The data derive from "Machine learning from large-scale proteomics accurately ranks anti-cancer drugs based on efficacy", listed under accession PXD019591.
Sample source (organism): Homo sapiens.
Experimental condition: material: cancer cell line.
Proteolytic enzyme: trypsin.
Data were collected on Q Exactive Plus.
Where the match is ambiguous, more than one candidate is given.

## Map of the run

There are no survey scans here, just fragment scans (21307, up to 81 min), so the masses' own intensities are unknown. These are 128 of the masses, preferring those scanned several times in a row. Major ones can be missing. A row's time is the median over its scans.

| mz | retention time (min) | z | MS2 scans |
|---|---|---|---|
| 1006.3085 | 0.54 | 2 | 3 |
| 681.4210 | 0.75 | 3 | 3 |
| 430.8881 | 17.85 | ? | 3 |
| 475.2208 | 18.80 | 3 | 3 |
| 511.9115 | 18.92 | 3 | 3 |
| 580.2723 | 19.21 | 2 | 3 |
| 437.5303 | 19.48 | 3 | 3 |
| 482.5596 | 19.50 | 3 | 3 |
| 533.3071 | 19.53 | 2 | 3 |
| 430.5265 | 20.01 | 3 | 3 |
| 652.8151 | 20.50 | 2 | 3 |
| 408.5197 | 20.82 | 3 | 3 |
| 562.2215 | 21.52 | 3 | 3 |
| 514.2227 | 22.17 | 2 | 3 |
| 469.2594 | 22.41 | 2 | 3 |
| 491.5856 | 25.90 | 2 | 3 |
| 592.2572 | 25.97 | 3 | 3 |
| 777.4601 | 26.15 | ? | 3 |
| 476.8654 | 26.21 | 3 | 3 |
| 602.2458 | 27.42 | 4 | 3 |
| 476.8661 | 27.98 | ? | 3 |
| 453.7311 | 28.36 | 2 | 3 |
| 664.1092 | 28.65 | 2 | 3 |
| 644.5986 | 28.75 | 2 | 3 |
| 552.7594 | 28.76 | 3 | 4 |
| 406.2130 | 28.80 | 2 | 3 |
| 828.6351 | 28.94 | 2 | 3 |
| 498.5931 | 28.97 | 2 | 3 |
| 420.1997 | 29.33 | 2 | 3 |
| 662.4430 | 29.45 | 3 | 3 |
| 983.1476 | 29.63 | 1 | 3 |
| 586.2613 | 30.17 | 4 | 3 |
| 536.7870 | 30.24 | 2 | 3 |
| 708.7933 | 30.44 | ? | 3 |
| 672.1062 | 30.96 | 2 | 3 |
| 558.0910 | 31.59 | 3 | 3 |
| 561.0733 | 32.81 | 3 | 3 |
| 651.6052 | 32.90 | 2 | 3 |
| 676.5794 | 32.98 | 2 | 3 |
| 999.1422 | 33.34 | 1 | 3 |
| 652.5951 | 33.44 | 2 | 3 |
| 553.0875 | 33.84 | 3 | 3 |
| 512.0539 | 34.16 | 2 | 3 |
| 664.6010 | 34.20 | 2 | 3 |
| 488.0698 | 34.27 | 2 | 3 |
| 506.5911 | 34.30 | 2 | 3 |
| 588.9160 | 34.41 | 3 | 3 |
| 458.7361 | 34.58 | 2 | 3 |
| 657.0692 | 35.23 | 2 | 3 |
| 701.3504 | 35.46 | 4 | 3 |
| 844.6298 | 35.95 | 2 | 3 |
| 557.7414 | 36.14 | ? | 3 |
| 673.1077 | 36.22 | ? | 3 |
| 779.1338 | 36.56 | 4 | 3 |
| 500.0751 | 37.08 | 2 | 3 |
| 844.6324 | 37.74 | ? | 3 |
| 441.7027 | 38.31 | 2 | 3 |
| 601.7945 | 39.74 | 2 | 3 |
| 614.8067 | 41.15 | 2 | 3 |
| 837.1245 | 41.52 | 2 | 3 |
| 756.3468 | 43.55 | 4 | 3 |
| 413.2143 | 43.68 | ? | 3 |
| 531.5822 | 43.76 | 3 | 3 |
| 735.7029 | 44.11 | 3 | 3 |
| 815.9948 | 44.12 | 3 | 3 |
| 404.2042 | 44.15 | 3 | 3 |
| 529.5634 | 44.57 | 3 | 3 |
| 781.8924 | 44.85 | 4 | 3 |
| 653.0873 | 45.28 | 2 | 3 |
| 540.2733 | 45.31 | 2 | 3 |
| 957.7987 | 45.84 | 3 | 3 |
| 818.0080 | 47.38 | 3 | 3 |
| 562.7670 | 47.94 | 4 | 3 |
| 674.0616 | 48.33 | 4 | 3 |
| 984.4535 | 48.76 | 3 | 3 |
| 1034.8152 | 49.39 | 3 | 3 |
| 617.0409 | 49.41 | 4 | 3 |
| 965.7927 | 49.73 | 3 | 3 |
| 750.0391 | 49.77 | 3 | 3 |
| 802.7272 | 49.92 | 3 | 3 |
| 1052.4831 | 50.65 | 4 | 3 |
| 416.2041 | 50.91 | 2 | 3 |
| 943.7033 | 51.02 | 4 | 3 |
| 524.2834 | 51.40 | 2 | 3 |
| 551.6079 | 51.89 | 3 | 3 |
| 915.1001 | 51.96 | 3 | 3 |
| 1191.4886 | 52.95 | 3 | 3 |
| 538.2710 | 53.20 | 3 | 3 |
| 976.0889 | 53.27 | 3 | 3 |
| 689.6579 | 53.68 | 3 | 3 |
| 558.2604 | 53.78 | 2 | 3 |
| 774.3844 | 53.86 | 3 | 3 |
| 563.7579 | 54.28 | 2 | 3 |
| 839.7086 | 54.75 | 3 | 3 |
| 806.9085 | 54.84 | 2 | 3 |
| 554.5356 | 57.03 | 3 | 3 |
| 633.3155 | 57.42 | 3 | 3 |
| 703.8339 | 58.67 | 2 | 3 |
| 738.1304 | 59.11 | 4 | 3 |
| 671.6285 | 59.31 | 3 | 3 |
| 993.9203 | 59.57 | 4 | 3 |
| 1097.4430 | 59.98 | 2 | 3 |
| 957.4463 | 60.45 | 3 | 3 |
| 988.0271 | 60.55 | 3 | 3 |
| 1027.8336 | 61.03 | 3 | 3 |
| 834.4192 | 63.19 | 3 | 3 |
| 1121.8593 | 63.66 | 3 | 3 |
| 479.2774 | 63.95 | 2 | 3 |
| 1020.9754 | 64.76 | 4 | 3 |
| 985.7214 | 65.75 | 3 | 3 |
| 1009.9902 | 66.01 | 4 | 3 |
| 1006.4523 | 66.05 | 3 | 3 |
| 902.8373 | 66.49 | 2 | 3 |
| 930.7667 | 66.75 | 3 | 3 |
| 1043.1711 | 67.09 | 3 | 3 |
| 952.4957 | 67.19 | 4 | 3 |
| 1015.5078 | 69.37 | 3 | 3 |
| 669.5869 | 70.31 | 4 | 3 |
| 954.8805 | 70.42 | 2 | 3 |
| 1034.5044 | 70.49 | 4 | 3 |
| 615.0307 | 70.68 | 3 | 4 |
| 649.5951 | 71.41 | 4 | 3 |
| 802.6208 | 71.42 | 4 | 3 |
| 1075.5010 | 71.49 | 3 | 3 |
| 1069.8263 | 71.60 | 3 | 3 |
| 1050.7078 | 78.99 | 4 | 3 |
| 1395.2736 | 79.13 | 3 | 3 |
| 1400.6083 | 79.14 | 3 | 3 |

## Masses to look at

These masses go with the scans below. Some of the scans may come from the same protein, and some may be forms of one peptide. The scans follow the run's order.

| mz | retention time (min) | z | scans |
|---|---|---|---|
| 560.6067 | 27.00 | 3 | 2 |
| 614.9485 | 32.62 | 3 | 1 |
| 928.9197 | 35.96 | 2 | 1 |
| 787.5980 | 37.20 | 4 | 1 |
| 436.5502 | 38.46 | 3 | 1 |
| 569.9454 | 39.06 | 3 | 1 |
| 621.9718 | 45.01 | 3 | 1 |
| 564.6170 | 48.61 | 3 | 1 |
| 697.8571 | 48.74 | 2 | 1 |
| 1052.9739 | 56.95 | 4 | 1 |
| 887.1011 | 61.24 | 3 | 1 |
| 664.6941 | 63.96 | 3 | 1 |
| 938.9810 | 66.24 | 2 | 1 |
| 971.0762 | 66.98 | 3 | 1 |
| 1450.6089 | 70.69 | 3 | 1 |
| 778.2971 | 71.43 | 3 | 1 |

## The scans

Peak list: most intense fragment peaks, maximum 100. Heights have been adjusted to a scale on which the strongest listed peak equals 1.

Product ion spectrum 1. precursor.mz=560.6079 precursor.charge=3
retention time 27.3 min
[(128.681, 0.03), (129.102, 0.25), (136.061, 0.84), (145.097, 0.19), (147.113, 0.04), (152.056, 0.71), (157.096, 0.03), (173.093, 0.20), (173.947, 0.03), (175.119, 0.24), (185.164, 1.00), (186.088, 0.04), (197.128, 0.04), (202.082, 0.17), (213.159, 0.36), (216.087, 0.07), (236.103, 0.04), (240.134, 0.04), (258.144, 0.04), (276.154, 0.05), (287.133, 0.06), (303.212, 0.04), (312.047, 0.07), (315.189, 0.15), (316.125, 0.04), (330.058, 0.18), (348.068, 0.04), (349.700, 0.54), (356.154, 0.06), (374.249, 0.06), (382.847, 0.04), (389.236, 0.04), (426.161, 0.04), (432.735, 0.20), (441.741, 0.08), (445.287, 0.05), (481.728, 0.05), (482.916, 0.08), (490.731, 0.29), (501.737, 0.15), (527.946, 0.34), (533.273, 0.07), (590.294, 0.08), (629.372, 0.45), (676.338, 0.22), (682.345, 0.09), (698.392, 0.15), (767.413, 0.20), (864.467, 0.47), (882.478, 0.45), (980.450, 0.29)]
Annotated peaks: y1 (175.119); y2 (303.212); y3 (374.249); y4 (445.287); y6 (629.372); y6++ (315.189); y9 (980.450); y9++ (490.731); b2 (213.159); y7-H3PO4 (698.392); y7-H3PO4++ (349.700); y9-H3PO4 (882.478); y9-H3PO4++ (441.741); y9-H2O++ (481.728); b7-H2O (682.345); a2 (185.164); precursor-H3PO4+++ (527.946); internal-TA-CO (145.097); internal-TA (173.093); internal-AN (186.088); internal-NS (202.082); internal-TAN (287.133); internal-NSN (316.125)
Putative IDs: {"VLTANSNPSS[Phospho]PSAAKR": 0.99}
From: MRG/MORF4L-binding protein (MRGBP, Q9NV56)

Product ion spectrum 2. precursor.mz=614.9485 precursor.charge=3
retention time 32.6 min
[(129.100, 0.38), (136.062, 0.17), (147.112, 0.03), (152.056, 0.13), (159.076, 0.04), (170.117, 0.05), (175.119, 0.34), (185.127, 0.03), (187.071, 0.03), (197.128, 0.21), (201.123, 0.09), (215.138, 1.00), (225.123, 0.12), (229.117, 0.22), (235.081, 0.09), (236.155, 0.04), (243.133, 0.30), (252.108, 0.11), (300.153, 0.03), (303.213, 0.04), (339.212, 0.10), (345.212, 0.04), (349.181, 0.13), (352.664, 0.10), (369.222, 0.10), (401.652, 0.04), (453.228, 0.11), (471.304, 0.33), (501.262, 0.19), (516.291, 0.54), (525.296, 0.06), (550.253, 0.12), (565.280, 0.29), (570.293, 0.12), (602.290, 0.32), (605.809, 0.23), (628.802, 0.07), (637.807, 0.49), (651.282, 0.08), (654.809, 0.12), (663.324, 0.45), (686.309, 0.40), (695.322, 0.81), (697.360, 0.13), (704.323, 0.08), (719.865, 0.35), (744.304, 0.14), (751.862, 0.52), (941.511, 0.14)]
Annotated peaks: y1 (175.119); y2 (303.213); y4 (471.304); y4++ (236.155); y9++ (550.253); y11++ (651.282); y13++ (744.304); b2 (243.133); y9-H3PO4++ (501.262); y11-H3PO4++ (602.290); y12-H3PO4++ (637.807); y13-H3PO4++ (695.322); y14-H3PO4++ (751.862); b2-H2O (225.123); b4-H2O (453.228); b13-H3PO4++ (686.309); a2 (215.138); internal-AS (159.076); internal-DA (187.071); internal-ID-CO (201.123); internal-ID (229.117); internal-IDA (300.153)
Putative IDs: {"EIIDASDKEGM[Oxidation]S[Phospho]PAKR": 0.99}
From: Serine/threonine-protein kinase PRP4 homolog (PRP4K, Q13523)

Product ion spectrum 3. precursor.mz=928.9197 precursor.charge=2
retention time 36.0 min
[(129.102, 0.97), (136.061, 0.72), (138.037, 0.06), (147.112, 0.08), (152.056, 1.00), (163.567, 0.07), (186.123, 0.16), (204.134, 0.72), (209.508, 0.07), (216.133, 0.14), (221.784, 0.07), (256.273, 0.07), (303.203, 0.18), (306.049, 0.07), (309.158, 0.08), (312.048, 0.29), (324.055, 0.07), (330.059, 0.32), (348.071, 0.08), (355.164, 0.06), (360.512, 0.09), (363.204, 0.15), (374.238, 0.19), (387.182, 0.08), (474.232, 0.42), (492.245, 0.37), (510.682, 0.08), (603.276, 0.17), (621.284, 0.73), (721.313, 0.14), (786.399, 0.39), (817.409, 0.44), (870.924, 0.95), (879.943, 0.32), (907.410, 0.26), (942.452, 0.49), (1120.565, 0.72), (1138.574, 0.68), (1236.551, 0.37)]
Annotated peaks: y1 (147.112); y2 (204.134); y3 (303.203); y4 (374.238); y8 (786.399); y12 (1236.551); b3 (363.204); b4 (492.245); b5 (621.284); b7 (817.409); y1-H2O (129.102); y2-H2O (186.123); y10-H3PO4 (942.452); y12-H3PO4 (1138.574); b4-H2O (474.232); b5-H2O (603.276); internal-SK (216.133)
Putative IDs: {"FSKEEPVSS[Phospho]GPEEAVGK": 0.85, "FSKEEPVS[Phospho]SGPEEAVGK": 0.15}
Same sequence; the site is what is uncertain.
From: Nucleolar protein 56 (NOP56, O00567)

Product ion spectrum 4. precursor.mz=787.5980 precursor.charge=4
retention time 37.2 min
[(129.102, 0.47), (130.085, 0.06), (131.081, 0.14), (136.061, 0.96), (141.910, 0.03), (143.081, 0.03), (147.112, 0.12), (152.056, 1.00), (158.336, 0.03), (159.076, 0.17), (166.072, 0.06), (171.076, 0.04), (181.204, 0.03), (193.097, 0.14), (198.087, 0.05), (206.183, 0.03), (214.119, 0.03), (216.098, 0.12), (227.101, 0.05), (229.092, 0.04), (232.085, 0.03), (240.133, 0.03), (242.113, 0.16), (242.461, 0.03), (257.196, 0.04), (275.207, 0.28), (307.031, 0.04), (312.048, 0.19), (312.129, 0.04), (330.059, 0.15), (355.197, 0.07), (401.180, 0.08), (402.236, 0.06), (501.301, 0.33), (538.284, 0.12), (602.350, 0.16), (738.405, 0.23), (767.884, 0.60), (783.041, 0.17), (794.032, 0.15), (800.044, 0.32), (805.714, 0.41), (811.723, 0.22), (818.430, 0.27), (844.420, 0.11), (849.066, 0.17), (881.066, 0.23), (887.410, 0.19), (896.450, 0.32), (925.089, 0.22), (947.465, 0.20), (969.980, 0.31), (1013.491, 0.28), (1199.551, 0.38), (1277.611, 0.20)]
Annotated peaks: y1 (147.112); y2 (275.207); y4 (501.301); y5 (602.350); y7 (818.430); y8 (947.465); y9++ (538.284); y11 (1277.611); y14++ (767.884); y17++ (896.450); y18++ (969.980); y19++ (1013.491); b2 (159.076); y1-H2O (129.102); y1-NH3 (130.085); y2-H2O (257.196); b3-H2O (242.113); a2 (131.081); internal-PEK (355.197)
Putative IDs: {"ASTNNES[Phospho]SNHSFGSLGSLSDKESETPEKK": 0.40, "ASTNNESS[Phospho]NHSFGSLGSLSDKESETPEKK": 0.35, "AST[Phospho]NNESSNHSFGSLGSLSDKESETPEKK": 0.15}
Same sequence; the site is what is uncertain.
From: Serine/threonine-protein kinase tousled-like 1 (TLK1, Q9UKI8)

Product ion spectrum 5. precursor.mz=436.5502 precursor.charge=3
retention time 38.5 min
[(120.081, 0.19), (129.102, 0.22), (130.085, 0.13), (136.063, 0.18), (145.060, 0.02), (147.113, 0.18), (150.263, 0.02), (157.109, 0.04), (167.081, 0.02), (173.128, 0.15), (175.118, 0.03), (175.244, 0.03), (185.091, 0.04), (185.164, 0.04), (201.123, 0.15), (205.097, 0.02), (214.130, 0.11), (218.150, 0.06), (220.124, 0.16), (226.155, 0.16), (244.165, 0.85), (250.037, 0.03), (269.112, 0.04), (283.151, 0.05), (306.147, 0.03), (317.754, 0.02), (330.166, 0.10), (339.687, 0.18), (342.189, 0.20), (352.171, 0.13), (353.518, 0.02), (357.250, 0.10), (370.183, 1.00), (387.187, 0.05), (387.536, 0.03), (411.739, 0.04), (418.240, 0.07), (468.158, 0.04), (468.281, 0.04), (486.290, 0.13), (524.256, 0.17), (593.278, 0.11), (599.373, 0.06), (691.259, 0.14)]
Annotated peaks: y1 (147.113); y2 (244.165); y3 (357.250); y4 (486.290); y5 (599.373); b2 (214.130); b4 (468.158); y1-H2O (129.102); y1-NH3 (130.085); y2-H2O (226.155); y4-H2O (468.281); y8-H2O++ (411.739); b3-H2O (283.151); b4-H3PO4 (370.183); b6-H3PO4 (524.256); b7-H2O (691.259); b7-H3PO4++ (306.147); internal-GS (145.060); internal-SL-CO (173.128); internal-SL (201.123); internal-SLE (330.166); internal-GSLE (387.187)
Putative IDs: {"RGSS[Phospho]PGSLEIPK": 0.65, "RGS[Phospho]SPGSLEIPK": 0.35}
Same sequence; the site is what is uncertain.
From: Ral GTPase-activating protein subunit alpha-1 (RALGAPA1, Q6GYQ0)

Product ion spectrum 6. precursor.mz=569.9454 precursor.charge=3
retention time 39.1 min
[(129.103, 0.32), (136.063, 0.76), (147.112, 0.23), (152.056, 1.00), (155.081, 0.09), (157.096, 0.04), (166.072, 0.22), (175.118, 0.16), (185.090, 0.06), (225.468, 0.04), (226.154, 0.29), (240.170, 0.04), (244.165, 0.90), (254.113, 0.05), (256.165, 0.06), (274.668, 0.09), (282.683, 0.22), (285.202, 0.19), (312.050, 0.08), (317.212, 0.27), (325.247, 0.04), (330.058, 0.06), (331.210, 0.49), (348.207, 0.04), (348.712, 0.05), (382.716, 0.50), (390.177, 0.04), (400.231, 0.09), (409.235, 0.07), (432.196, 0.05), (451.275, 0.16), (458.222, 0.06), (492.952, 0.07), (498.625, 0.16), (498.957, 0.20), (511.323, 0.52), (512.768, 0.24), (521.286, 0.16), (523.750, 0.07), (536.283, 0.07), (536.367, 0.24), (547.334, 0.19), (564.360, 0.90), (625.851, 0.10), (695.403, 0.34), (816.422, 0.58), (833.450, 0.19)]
Annotated peaks: y1 (147.112); y2 (244.165); y5 (511.323); y5++ (256.165); y7 (695.403); y7++ (348.207); y10++ (523.750); b2 (285.202); y1-H2O (129.103); y2-H2O (226.154); y8-H3PO4++ (382.716); b4-H3PO4 (451.275); b5-H3PO4 (564.360); b5-H3PO4++ (282.683); b6-H3PO4++ (331.210); b8-H3PO4++ (458.222); internal-PG (155.081); internal-PS-CO (157.096); internal-PS (185.090)
Putative IDs: {"KRPS[Phospho]LPSS[Phospho]PSPGLPK": 0.85, "KRPS[Phospho]LPS[Phospho]SPSPGLPK": 0.15}
Same sequence; the site is what is uncertain.
From: Transforming growth factor beta-1-induced transcript 1 protein (TGFB1I1, O43294)

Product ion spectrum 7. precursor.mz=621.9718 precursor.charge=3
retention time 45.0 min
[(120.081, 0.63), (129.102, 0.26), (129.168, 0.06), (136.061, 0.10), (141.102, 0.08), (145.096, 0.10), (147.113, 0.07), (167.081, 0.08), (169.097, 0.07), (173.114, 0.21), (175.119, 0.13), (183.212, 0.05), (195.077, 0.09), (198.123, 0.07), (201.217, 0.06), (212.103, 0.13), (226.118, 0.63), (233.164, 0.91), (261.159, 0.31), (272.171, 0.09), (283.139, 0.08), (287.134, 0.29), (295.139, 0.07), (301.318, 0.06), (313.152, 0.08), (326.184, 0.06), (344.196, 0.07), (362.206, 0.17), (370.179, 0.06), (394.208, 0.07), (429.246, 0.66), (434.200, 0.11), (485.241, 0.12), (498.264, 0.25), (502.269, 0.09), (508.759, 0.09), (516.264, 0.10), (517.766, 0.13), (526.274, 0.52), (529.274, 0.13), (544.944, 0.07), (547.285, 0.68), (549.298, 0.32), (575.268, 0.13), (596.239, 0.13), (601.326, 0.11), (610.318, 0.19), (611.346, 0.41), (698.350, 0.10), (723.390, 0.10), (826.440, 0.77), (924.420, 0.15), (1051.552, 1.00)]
Annotated peaks: y1 (147.113); y4 (429.246); y5 (596.239); y8 (924.420); y10++ (575.268); b2 (261.159); b3 (362.206); b5 (547.285); y1-H2O (129.102); y5-H3PO4 (498.264); y6-H3PO4 (611.346); y8-H3PO4 (826.440); y10-H3PO4 (1051.552); y10-H3PO4++ (526.274); y12-H3PO4++ (610.318); b3-H2O (344.196); b5-H2O (529.274); b7-NH3 (698.350); a2 (233.164); internal-PA-CO (141.102); internal-PA (169.097); internal-PQ-CO (198.123); internal-NP (212.103); internal-PQ (226.118); internal-ANP (283.139); internal-TAN (287.134); internal-PQS-H2O (295.139); internal-PQS (313.152); internal-PAPQ (394.208); immonium F (120.081)
Putative IDs: {"FITANPAPQSQLS[Phospho]PNAK": 0.99}
From: Protein Tob2 (TOB2, Q14106)

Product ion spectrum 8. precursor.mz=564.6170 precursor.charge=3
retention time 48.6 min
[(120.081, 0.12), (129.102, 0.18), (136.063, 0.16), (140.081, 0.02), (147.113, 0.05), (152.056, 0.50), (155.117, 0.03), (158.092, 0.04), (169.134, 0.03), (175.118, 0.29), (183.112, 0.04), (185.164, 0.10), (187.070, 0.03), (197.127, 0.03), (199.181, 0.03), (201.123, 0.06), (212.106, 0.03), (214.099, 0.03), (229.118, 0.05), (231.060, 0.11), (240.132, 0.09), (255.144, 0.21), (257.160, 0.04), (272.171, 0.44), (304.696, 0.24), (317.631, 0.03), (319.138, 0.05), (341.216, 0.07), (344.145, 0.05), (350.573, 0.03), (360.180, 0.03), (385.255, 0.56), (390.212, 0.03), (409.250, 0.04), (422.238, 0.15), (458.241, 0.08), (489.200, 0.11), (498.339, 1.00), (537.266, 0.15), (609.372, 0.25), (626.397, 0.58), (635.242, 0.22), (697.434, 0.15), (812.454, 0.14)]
Annotated peaks: y1 (175.118); y2 (272.171); y3 (385.255); y4 (498.339); y5 (626.397); y6 (697.434); y7 (812.454); b2 (257.160); y1-NH3 (158.092); y2-NH3 (255.144); y5-NH3 (609.372); b2-NH3 (240.132); b2-H2O++ (120.081); b5-NH3 (635.242); b5-H2O++ (317.631); b8-H2O++ (489.200); internal-DA (187.070); internal-DI-CO (201.123); internal-DI (229.118); internal-DD (231.060); internal-DID (344.145)
Putative IDs: {"QKT[Phospho]VDIDDAQILPR": 0.99}
From: Ral GTPase-activating protein subunit alpha-1 (RALGAPA1, Q6GYQ0)

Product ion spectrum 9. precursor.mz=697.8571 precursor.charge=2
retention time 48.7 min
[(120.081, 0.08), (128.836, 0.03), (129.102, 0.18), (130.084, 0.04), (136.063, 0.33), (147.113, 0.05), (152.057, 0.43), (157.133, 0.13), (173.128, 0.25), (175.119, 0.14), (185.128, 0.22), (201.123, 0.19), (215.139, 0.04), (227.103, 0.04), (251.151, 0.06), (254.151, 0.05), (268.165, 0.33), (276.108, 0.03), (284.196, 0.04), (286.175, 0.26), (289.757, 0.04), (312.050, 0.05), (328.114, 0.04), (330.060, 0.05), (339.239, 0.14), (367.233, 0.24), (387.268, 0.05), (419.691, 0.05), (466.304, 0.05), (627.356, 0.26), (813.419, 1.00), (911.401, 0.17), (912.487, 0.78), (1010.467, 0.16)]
Annotated peaks: y1 (175.119); y3 (387.268); y8 (911.401); y9 (1010.467); b2 (185.128); b3 (286.175); y6-H3PO4 (627.356); y8-H3PO4 (813.419); y9-H3PO4 (912.487); b3-H2O (268.165); b4-H2O (367.233); b5-H2O (466.304); a2 (157.133); internal-TV-CO (173.128); internal-TV (201.123)
Putative IDs: {"LATVVGENGS[Phospho]VLR": 0.99}
From: Inner centromere protein (INCENP, Q9NQS7)

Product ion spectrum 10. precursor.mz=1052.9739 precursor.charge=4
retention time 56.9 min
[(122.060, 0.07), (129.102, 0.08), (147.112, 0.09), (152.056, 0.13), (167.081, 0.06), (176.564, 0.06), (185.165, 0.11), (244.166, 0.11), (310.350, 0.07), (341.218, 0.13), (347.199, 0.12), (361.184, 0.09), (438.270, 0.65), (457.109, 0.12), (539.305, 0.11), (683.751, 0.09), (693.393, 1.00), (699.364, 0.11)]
Annotated peaks: y1 (147.112); y2 (244.166); y3 (341.218); y4 (438.270); y7 (693.393); y7++ (347.199); y1-H2O (129.102); a2 (185.165)
Putative IDs: {"VLPSISLS[Phospho]PGPQPPKS[Phospho]PGPHSEEEDEAEPS[Phospho]TVPGTPPPK": 0.05, "VLPS[Phospho]ISLS[Phospho]PGPQPPKS[Phospho]PGPHSEEEDEAEPSTVPGTPPPK": 0.05, "VLPSIS[Phospho]LS[Phospho]PGPQPPKS[Phospho]PGPHSEEEDEAEPSTVPGTPPPK": 0.05, "VLPSISLS[Phospho]PGPQPPKS[Phospho]PGPHS[Phospho]EEEDEAEPSTVPGTPPPK": 0.05, "something unlisted": 0.80}
Same sequence; the site is what is uncertain.
From: Cell cycle checkpoint control protein RAD9A (RAD9A, Q99638), if the peptide is right

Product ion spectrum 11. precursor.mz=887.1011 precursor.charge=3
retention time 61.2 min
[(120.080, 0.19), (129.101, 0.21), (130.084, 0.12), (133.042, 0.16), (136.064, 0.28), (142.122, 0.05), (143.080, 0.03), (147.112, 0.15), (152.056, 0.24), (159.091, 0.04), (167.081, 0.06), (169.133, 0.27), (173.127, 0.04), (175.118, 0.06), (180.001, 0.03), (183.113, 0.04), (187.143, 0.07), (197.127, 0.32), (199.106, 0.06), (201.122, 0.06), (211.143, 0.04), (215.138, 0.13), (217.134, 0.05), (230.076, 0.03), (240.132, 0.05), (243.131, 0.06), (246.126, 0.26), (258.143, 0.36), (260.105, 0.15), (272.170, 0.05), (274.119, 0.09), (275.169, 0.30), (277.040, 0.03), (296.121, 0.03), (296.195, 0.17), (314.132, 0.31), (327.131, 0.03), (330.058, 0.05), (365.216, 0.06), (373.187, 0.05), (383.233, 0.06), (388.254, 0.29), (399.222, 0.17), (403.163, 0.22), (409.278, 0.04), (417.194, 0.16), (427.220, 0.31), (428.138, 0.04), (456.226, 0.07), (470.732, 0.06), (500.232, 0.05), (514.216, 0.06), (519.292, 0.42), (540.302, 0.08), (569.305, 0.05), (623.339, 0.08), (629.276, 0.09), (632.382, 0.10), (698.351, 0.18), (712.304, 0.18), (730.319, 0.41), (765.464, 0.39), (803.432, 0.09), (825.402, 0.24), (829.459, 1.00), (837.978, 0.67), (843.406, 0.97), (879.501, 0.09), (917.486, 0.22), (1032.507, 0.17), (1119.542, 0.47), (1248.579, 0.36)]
Annotated peaks: y1 (147.112); y2 (275.169); y3 (388.254); y4 (519.292); y5 (632.382); y7 (803.432); y8 (917.486); y9 (1032.507); y10 (1119.542); y11 (1248.579); b2 (215.138); b4 (417.194); b7 (730.319); b8 (843.406); y1-H2O (129.101); y1-NH3 (130.084); y2-NH3 (258.143); b2-H2O (197.127); b7-H2O (712.304); b8-H2O (825.402); a2 (187.143); internal-PT (199.106); internal-IP (211.143); internal-DN (230.076); internal-LE (243.131); internal-C[Carbamidomethyl]L-CO (246.126); internal-VC[Carbamidomethyl] (260.105); internal-C[Carbamidomethyl]L (274.119); internal-DPT-H2O (296.121); internal-PVV (296.195); internal-DPT (314.132); internal-VC[Carbamidomethyl]L (373.187); internal-C[Carbamidomethyl]LE (403.163); internal-IPVV (409.278); internal-PVVC[Carbamidomethyl] (456.226); internal-PVVC[Carbamidomethyl]L (569.305); internal-PTDIPV (623.339); internal-PVVC[Carbamidomethyl]LE (698.351); immonium C(cam) (133.042)
Putative IDs: {"LTSDPTDIPVVC[Carbamidomethyl]LESDNGNIMIQK": 0.99}
From: Ragulator complex protein LAMTOR5 (LAMTOR5, O43504)

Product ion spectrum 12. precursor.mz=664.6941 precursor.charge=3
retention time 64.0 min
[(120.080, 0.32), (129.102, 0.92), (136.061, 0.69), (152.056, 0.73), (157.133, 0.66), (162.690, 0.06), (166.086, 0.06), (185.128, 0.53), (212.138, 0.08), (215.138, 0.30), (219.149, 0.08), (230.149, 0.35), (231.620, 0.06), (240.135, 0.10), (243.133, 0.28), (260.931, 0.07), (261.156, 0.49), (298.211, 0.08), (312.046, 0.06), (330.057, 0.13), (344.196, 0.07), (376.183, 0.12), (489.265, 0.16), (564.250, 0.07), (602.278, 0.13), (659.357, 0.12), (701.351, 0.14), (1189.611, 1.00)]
Annotated peaks: y2 (261.156); y3 (376.183); y4 (489.265); y10 (1189.611); y11++ (659.357); b2 (185.128); b3 (298.211); y1-H2O (129.102); a2 (157.133); internal-TK-H2O (212.138); internal-IE-CO (215.138); internal-TK (230.149); internal-IE (243.133); internal-PFV (344.196); internal-PFVEE (602.278); internal-PFVEEV (701.351); immonium F (120.080)
Putative IDs: {"ALIEFTKPFVEEVIDNK": 0.90}
From: Glomulin (GLMN, Q92990)

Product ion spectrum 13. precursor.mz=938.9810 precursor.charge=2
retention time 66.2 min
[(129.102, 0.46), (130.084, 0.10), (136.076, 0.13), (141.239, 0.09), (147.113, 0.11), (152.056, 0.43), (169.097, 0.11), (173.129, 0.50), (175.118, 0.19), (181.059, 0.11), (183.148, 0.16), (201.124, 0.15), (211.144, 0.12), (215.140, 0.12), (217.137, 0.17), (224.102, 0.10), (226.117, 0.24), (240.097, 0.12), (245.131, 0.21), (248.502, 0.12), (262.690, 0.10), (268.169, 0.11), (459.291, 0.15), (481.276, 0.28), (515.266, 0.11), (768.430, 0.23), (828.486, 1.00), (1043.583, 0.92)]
Annotated peaks: none made
Putative IDs: not identified

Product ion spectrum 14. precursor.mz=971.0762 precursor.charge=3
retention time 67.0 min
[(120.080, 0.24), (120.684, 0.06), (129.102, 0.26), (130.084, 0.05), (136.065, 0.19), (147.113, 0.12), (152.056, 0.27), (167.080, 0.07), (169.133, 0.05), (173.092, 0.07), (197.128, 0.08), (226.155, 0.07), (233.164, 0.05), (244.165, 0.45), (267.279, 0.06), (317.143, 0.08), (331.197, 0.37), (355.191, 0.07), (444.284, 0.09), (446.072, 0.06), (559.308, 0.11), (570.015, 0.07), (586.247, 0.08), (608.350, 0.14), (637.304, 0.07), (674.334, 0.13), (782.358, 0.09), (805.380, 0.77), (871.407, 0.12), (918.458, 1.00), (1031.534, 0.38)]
Annotated peaks: y1 (147.113); y2 (244.165); y3 (331.197); y4 (444.284); y5 (559.308); y6 (674.334); y7 (805.380); y8 (918.458); y9 (1031.534); b4 (317.143); y1-H2O (129.102); y1-NH3 (130.084); y2-H2O (226.155); b7-H3PO4 (586.247); b9-H3PO4 (782.358); internal-PV-CO (169.133); internal-AT (173.092); internal-PV (197.128); immonium F (120.080)
Putative IDs: {"GSATAES[Phospho]PVAC[Carbamidomethyl]SNSC[Carbamidomethyl]SSFILMDDLSPK": 0.35, "GSATAESPVAC[Carbamidomethyl]SNSC[Carbamidomethyl]S[Phospho]SFILMDDLSPK": 0.20, "GSATAESPVAC[Carbamidomethyl]SNS[Phospho]C[Carbamidomethyl]SSFILMDDLSPK": 0.10, "GSATAESPVAC[Carbamidomethyl]SNSC[Carbamidomethyl]SS[Phospho]FILMDDLSPK": 0.10, "something unlisted": 0.25}
Same sequence; the site is what is uncertain.
From: PABIR family member 2 (PABIR2, Q7Z309), if the peptide is right

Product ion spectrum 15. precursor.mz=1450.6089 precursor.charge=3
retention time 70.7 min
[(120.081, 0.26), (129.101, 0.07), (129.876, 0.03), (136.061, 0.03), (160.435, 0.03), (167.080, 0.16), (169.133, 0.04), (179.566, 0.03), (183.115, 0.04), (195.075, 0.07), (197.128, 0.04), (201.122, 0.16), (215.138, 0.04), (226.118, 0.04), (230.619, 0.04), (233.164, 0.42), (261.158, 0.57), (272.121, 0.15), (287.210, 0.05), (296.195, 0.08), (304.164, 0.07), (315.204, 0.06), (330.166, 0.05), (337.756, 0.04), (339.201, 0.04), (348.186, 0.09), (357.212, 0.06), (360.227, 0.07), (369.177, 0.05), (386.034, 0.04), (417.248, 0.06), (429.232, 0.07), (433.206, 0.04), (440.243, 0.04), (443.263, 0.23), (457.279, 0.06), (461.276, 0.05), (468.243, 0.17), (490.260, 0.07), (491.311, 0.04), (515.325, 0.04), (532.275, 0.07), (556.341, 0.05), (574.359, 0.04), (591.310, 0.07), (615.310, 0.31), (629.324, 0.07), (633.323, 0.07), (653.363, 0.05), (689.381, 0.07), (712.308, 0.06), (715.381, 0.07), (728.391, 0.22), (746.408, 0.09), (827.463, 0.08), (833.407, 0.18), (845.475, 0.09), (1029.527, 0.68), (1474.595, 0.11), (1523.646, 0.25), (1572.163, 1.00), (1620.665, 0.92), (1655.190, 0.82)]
Annotated peaks: y3 (348.186); y5 (490.260); y6 (591.310); y8 (833.407); y10 (1029.527); b2 (261.158); b3 (360.227); b4 (461.276); b5 (574.359); b6 (689.381); b7 (746.408); b8 (845.475); y1-H2O (129.101); y27-H3PO4++ (1523.646); y28-H3PO4++ (1572.163); b4-H2O (443.263); b5-H2O (556.341); b7-H2O (728.391); b8-H2O (827.463); a2 (233.164); internal-VP-CO (169.133); internal-VP (197.128); internal-VT (201.122); internal-TL (215.138); internal-DGV (272.121); internal-TLD (330.166); internal-DGVP (369.177); internal-VTLD (429.232); immonium F (120.081)
Putative IDs: {"FIVTLDGVPS[Phospho]PPGYMS[Phospho]DQEEDMC[Carbamidomethyl]FEGMKPVNQTAASNK": 0.85, "FIVTLDGVPS[Phospho]PPGY[Phospho]MSDQEEDMC[Carbamidomethyl]FEGMKPVNQTAASNK": 0.05}
Same sequence; the site is what is uncertain.
From: Zinc finger CCCH domain-containing protein 14 (ZC3H14, Q6PJT7)

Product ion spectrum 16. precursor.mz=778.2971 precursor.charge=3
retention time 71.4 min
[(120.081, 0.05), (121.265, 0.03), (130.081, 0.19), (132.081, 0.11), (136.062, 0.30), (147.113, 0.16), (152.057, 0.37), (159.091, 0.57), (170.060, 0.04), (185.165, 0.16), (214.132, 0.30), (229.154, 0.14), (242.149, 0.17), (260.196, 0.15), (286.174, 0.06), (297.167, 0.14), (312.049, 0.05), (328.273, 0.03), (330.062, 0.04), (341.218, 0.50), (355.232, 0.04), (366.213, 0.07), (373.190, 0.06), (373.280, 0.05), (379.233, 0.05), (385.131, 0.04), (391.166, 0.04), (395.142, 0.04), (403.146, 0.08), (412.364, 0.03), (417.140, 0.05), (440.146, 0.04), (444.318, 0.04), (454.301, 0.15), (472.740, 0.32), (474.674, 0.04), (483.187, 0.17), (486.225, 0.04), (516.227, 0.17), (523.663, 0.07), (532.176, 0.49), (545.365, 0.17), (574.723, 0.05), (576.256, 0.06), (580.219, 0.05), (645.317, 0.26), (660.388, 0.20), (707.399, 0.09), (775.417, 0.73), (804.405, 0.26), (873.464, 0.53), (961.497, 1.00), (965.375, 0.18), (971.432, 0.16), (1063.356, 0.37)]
Annotated peaks: y1 (147.113); y2 (260.196); y3 (373.280); y4 (444.318); y5 (545.365); y6 (660.388); y7 (775.417); y8 (961.497); b2 (214.132); b3 (395.142); b5 (580.219); y8-NH3++ (472.740); b3-H3PO4 (297.167); b8-H3PO4++ (440.146); internal-TAL (286.174); internal-DDTA (403.146); internal-WDD (417.140); immonium W (159.091)
Putative IDs: {"RGT[Phospho]GQS[Phospho]DDS[Phospho]DIWDDTALIK": 0.80, "something unlisted": 0.20}
From: Survival motor neuron protein (SMN1, Q16637), if the peptide is right

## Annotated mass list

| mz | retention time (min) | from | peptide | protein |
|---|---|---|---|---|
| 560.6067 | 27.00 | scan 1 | VLTANSNPSS[Phospho]PSAAKR | MRGBP |
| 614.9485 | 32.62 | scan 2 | EIIDASDKEGM[Oxidation]S[Phospho]PAKR | PRP4K |
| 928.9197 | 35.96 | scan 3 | FSKEEPVSS[Phospho]GPEEAVGK (site uncertain) | NOP56 |
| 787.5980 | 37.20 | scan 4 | ASTNNES[Phospho]SNHSFGSLGSLSDKESETPEKK (site uncertain) | TLK1 |
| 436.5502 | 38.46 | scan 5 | RGSS[Phospho]PGSLEIPK (site uncertain) | RALGAPA1 |
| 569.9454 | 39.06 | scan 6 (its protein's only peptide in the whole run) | KRPS[Phospho]LPSS[Phospho]PSPGLPK (site uncertain) | TGFB1I1 (rests on one peptide) |
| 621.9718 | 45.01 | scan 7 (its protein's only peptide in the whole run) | FITANPAPQSQLS[Phospho]PNAK | TOB2 (rests on one peptide) |
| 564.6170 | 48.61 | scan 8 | QKT[Phospho]VDIDDAQILPR | RALGAPA1 |
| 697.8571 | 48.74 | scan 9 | LATVVGENGS[Phospho]VLR | INCENP |
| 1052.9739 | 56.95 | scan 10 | VLPSISLS[Phospho]PGPQPPKS[Phospho]PGPHSEEEDEAEPS[Phospho]TVPGTPPPK (only a guess) | RAD9A, if the peptide is right |
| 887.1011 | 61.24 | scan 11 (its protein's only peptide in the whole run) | LTSDPTDIPVVC[Carbamidomethyl]LESDNGNIMIQK | LAMTOR5 (rests on one peptide) |
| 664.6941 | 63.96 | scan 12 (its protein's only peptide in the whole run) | ALIEFTKPFVEEVIDNK | GLMN (rests on one peptide) |
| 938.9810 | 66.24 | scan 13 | unlabelled | - |
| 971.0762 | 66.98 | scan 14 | GSATAES[Phospho]PVAC[Carbamidomethyl]SNSC[Carbamidomethyl]SSFILMDDLSPK (only a guess) | PABIR2, if the peptide is right |
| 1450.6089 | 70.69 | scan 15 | FIVTLDGVPS[Phospho]PPGYMS[Phospho]DQEEDMC[Carbamidomethyl]FEGMKPVNQTAASNK (site uncertain) | ZC3H14 |
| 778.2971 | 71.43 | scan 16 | RGT[Phospho]GQS[Phospho]DDS[Phospho]DIWDDTALIK (uncertain) | SMN1, if the peptide is right |

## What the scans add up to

- Scans 5 and 8: 2 peptides of Ral GTPase-activating protein subunit alpha-1 (RALGAPA1, Q6GYQ0). These scans cover residues 752-765 and 858-869 of its 2036 residues.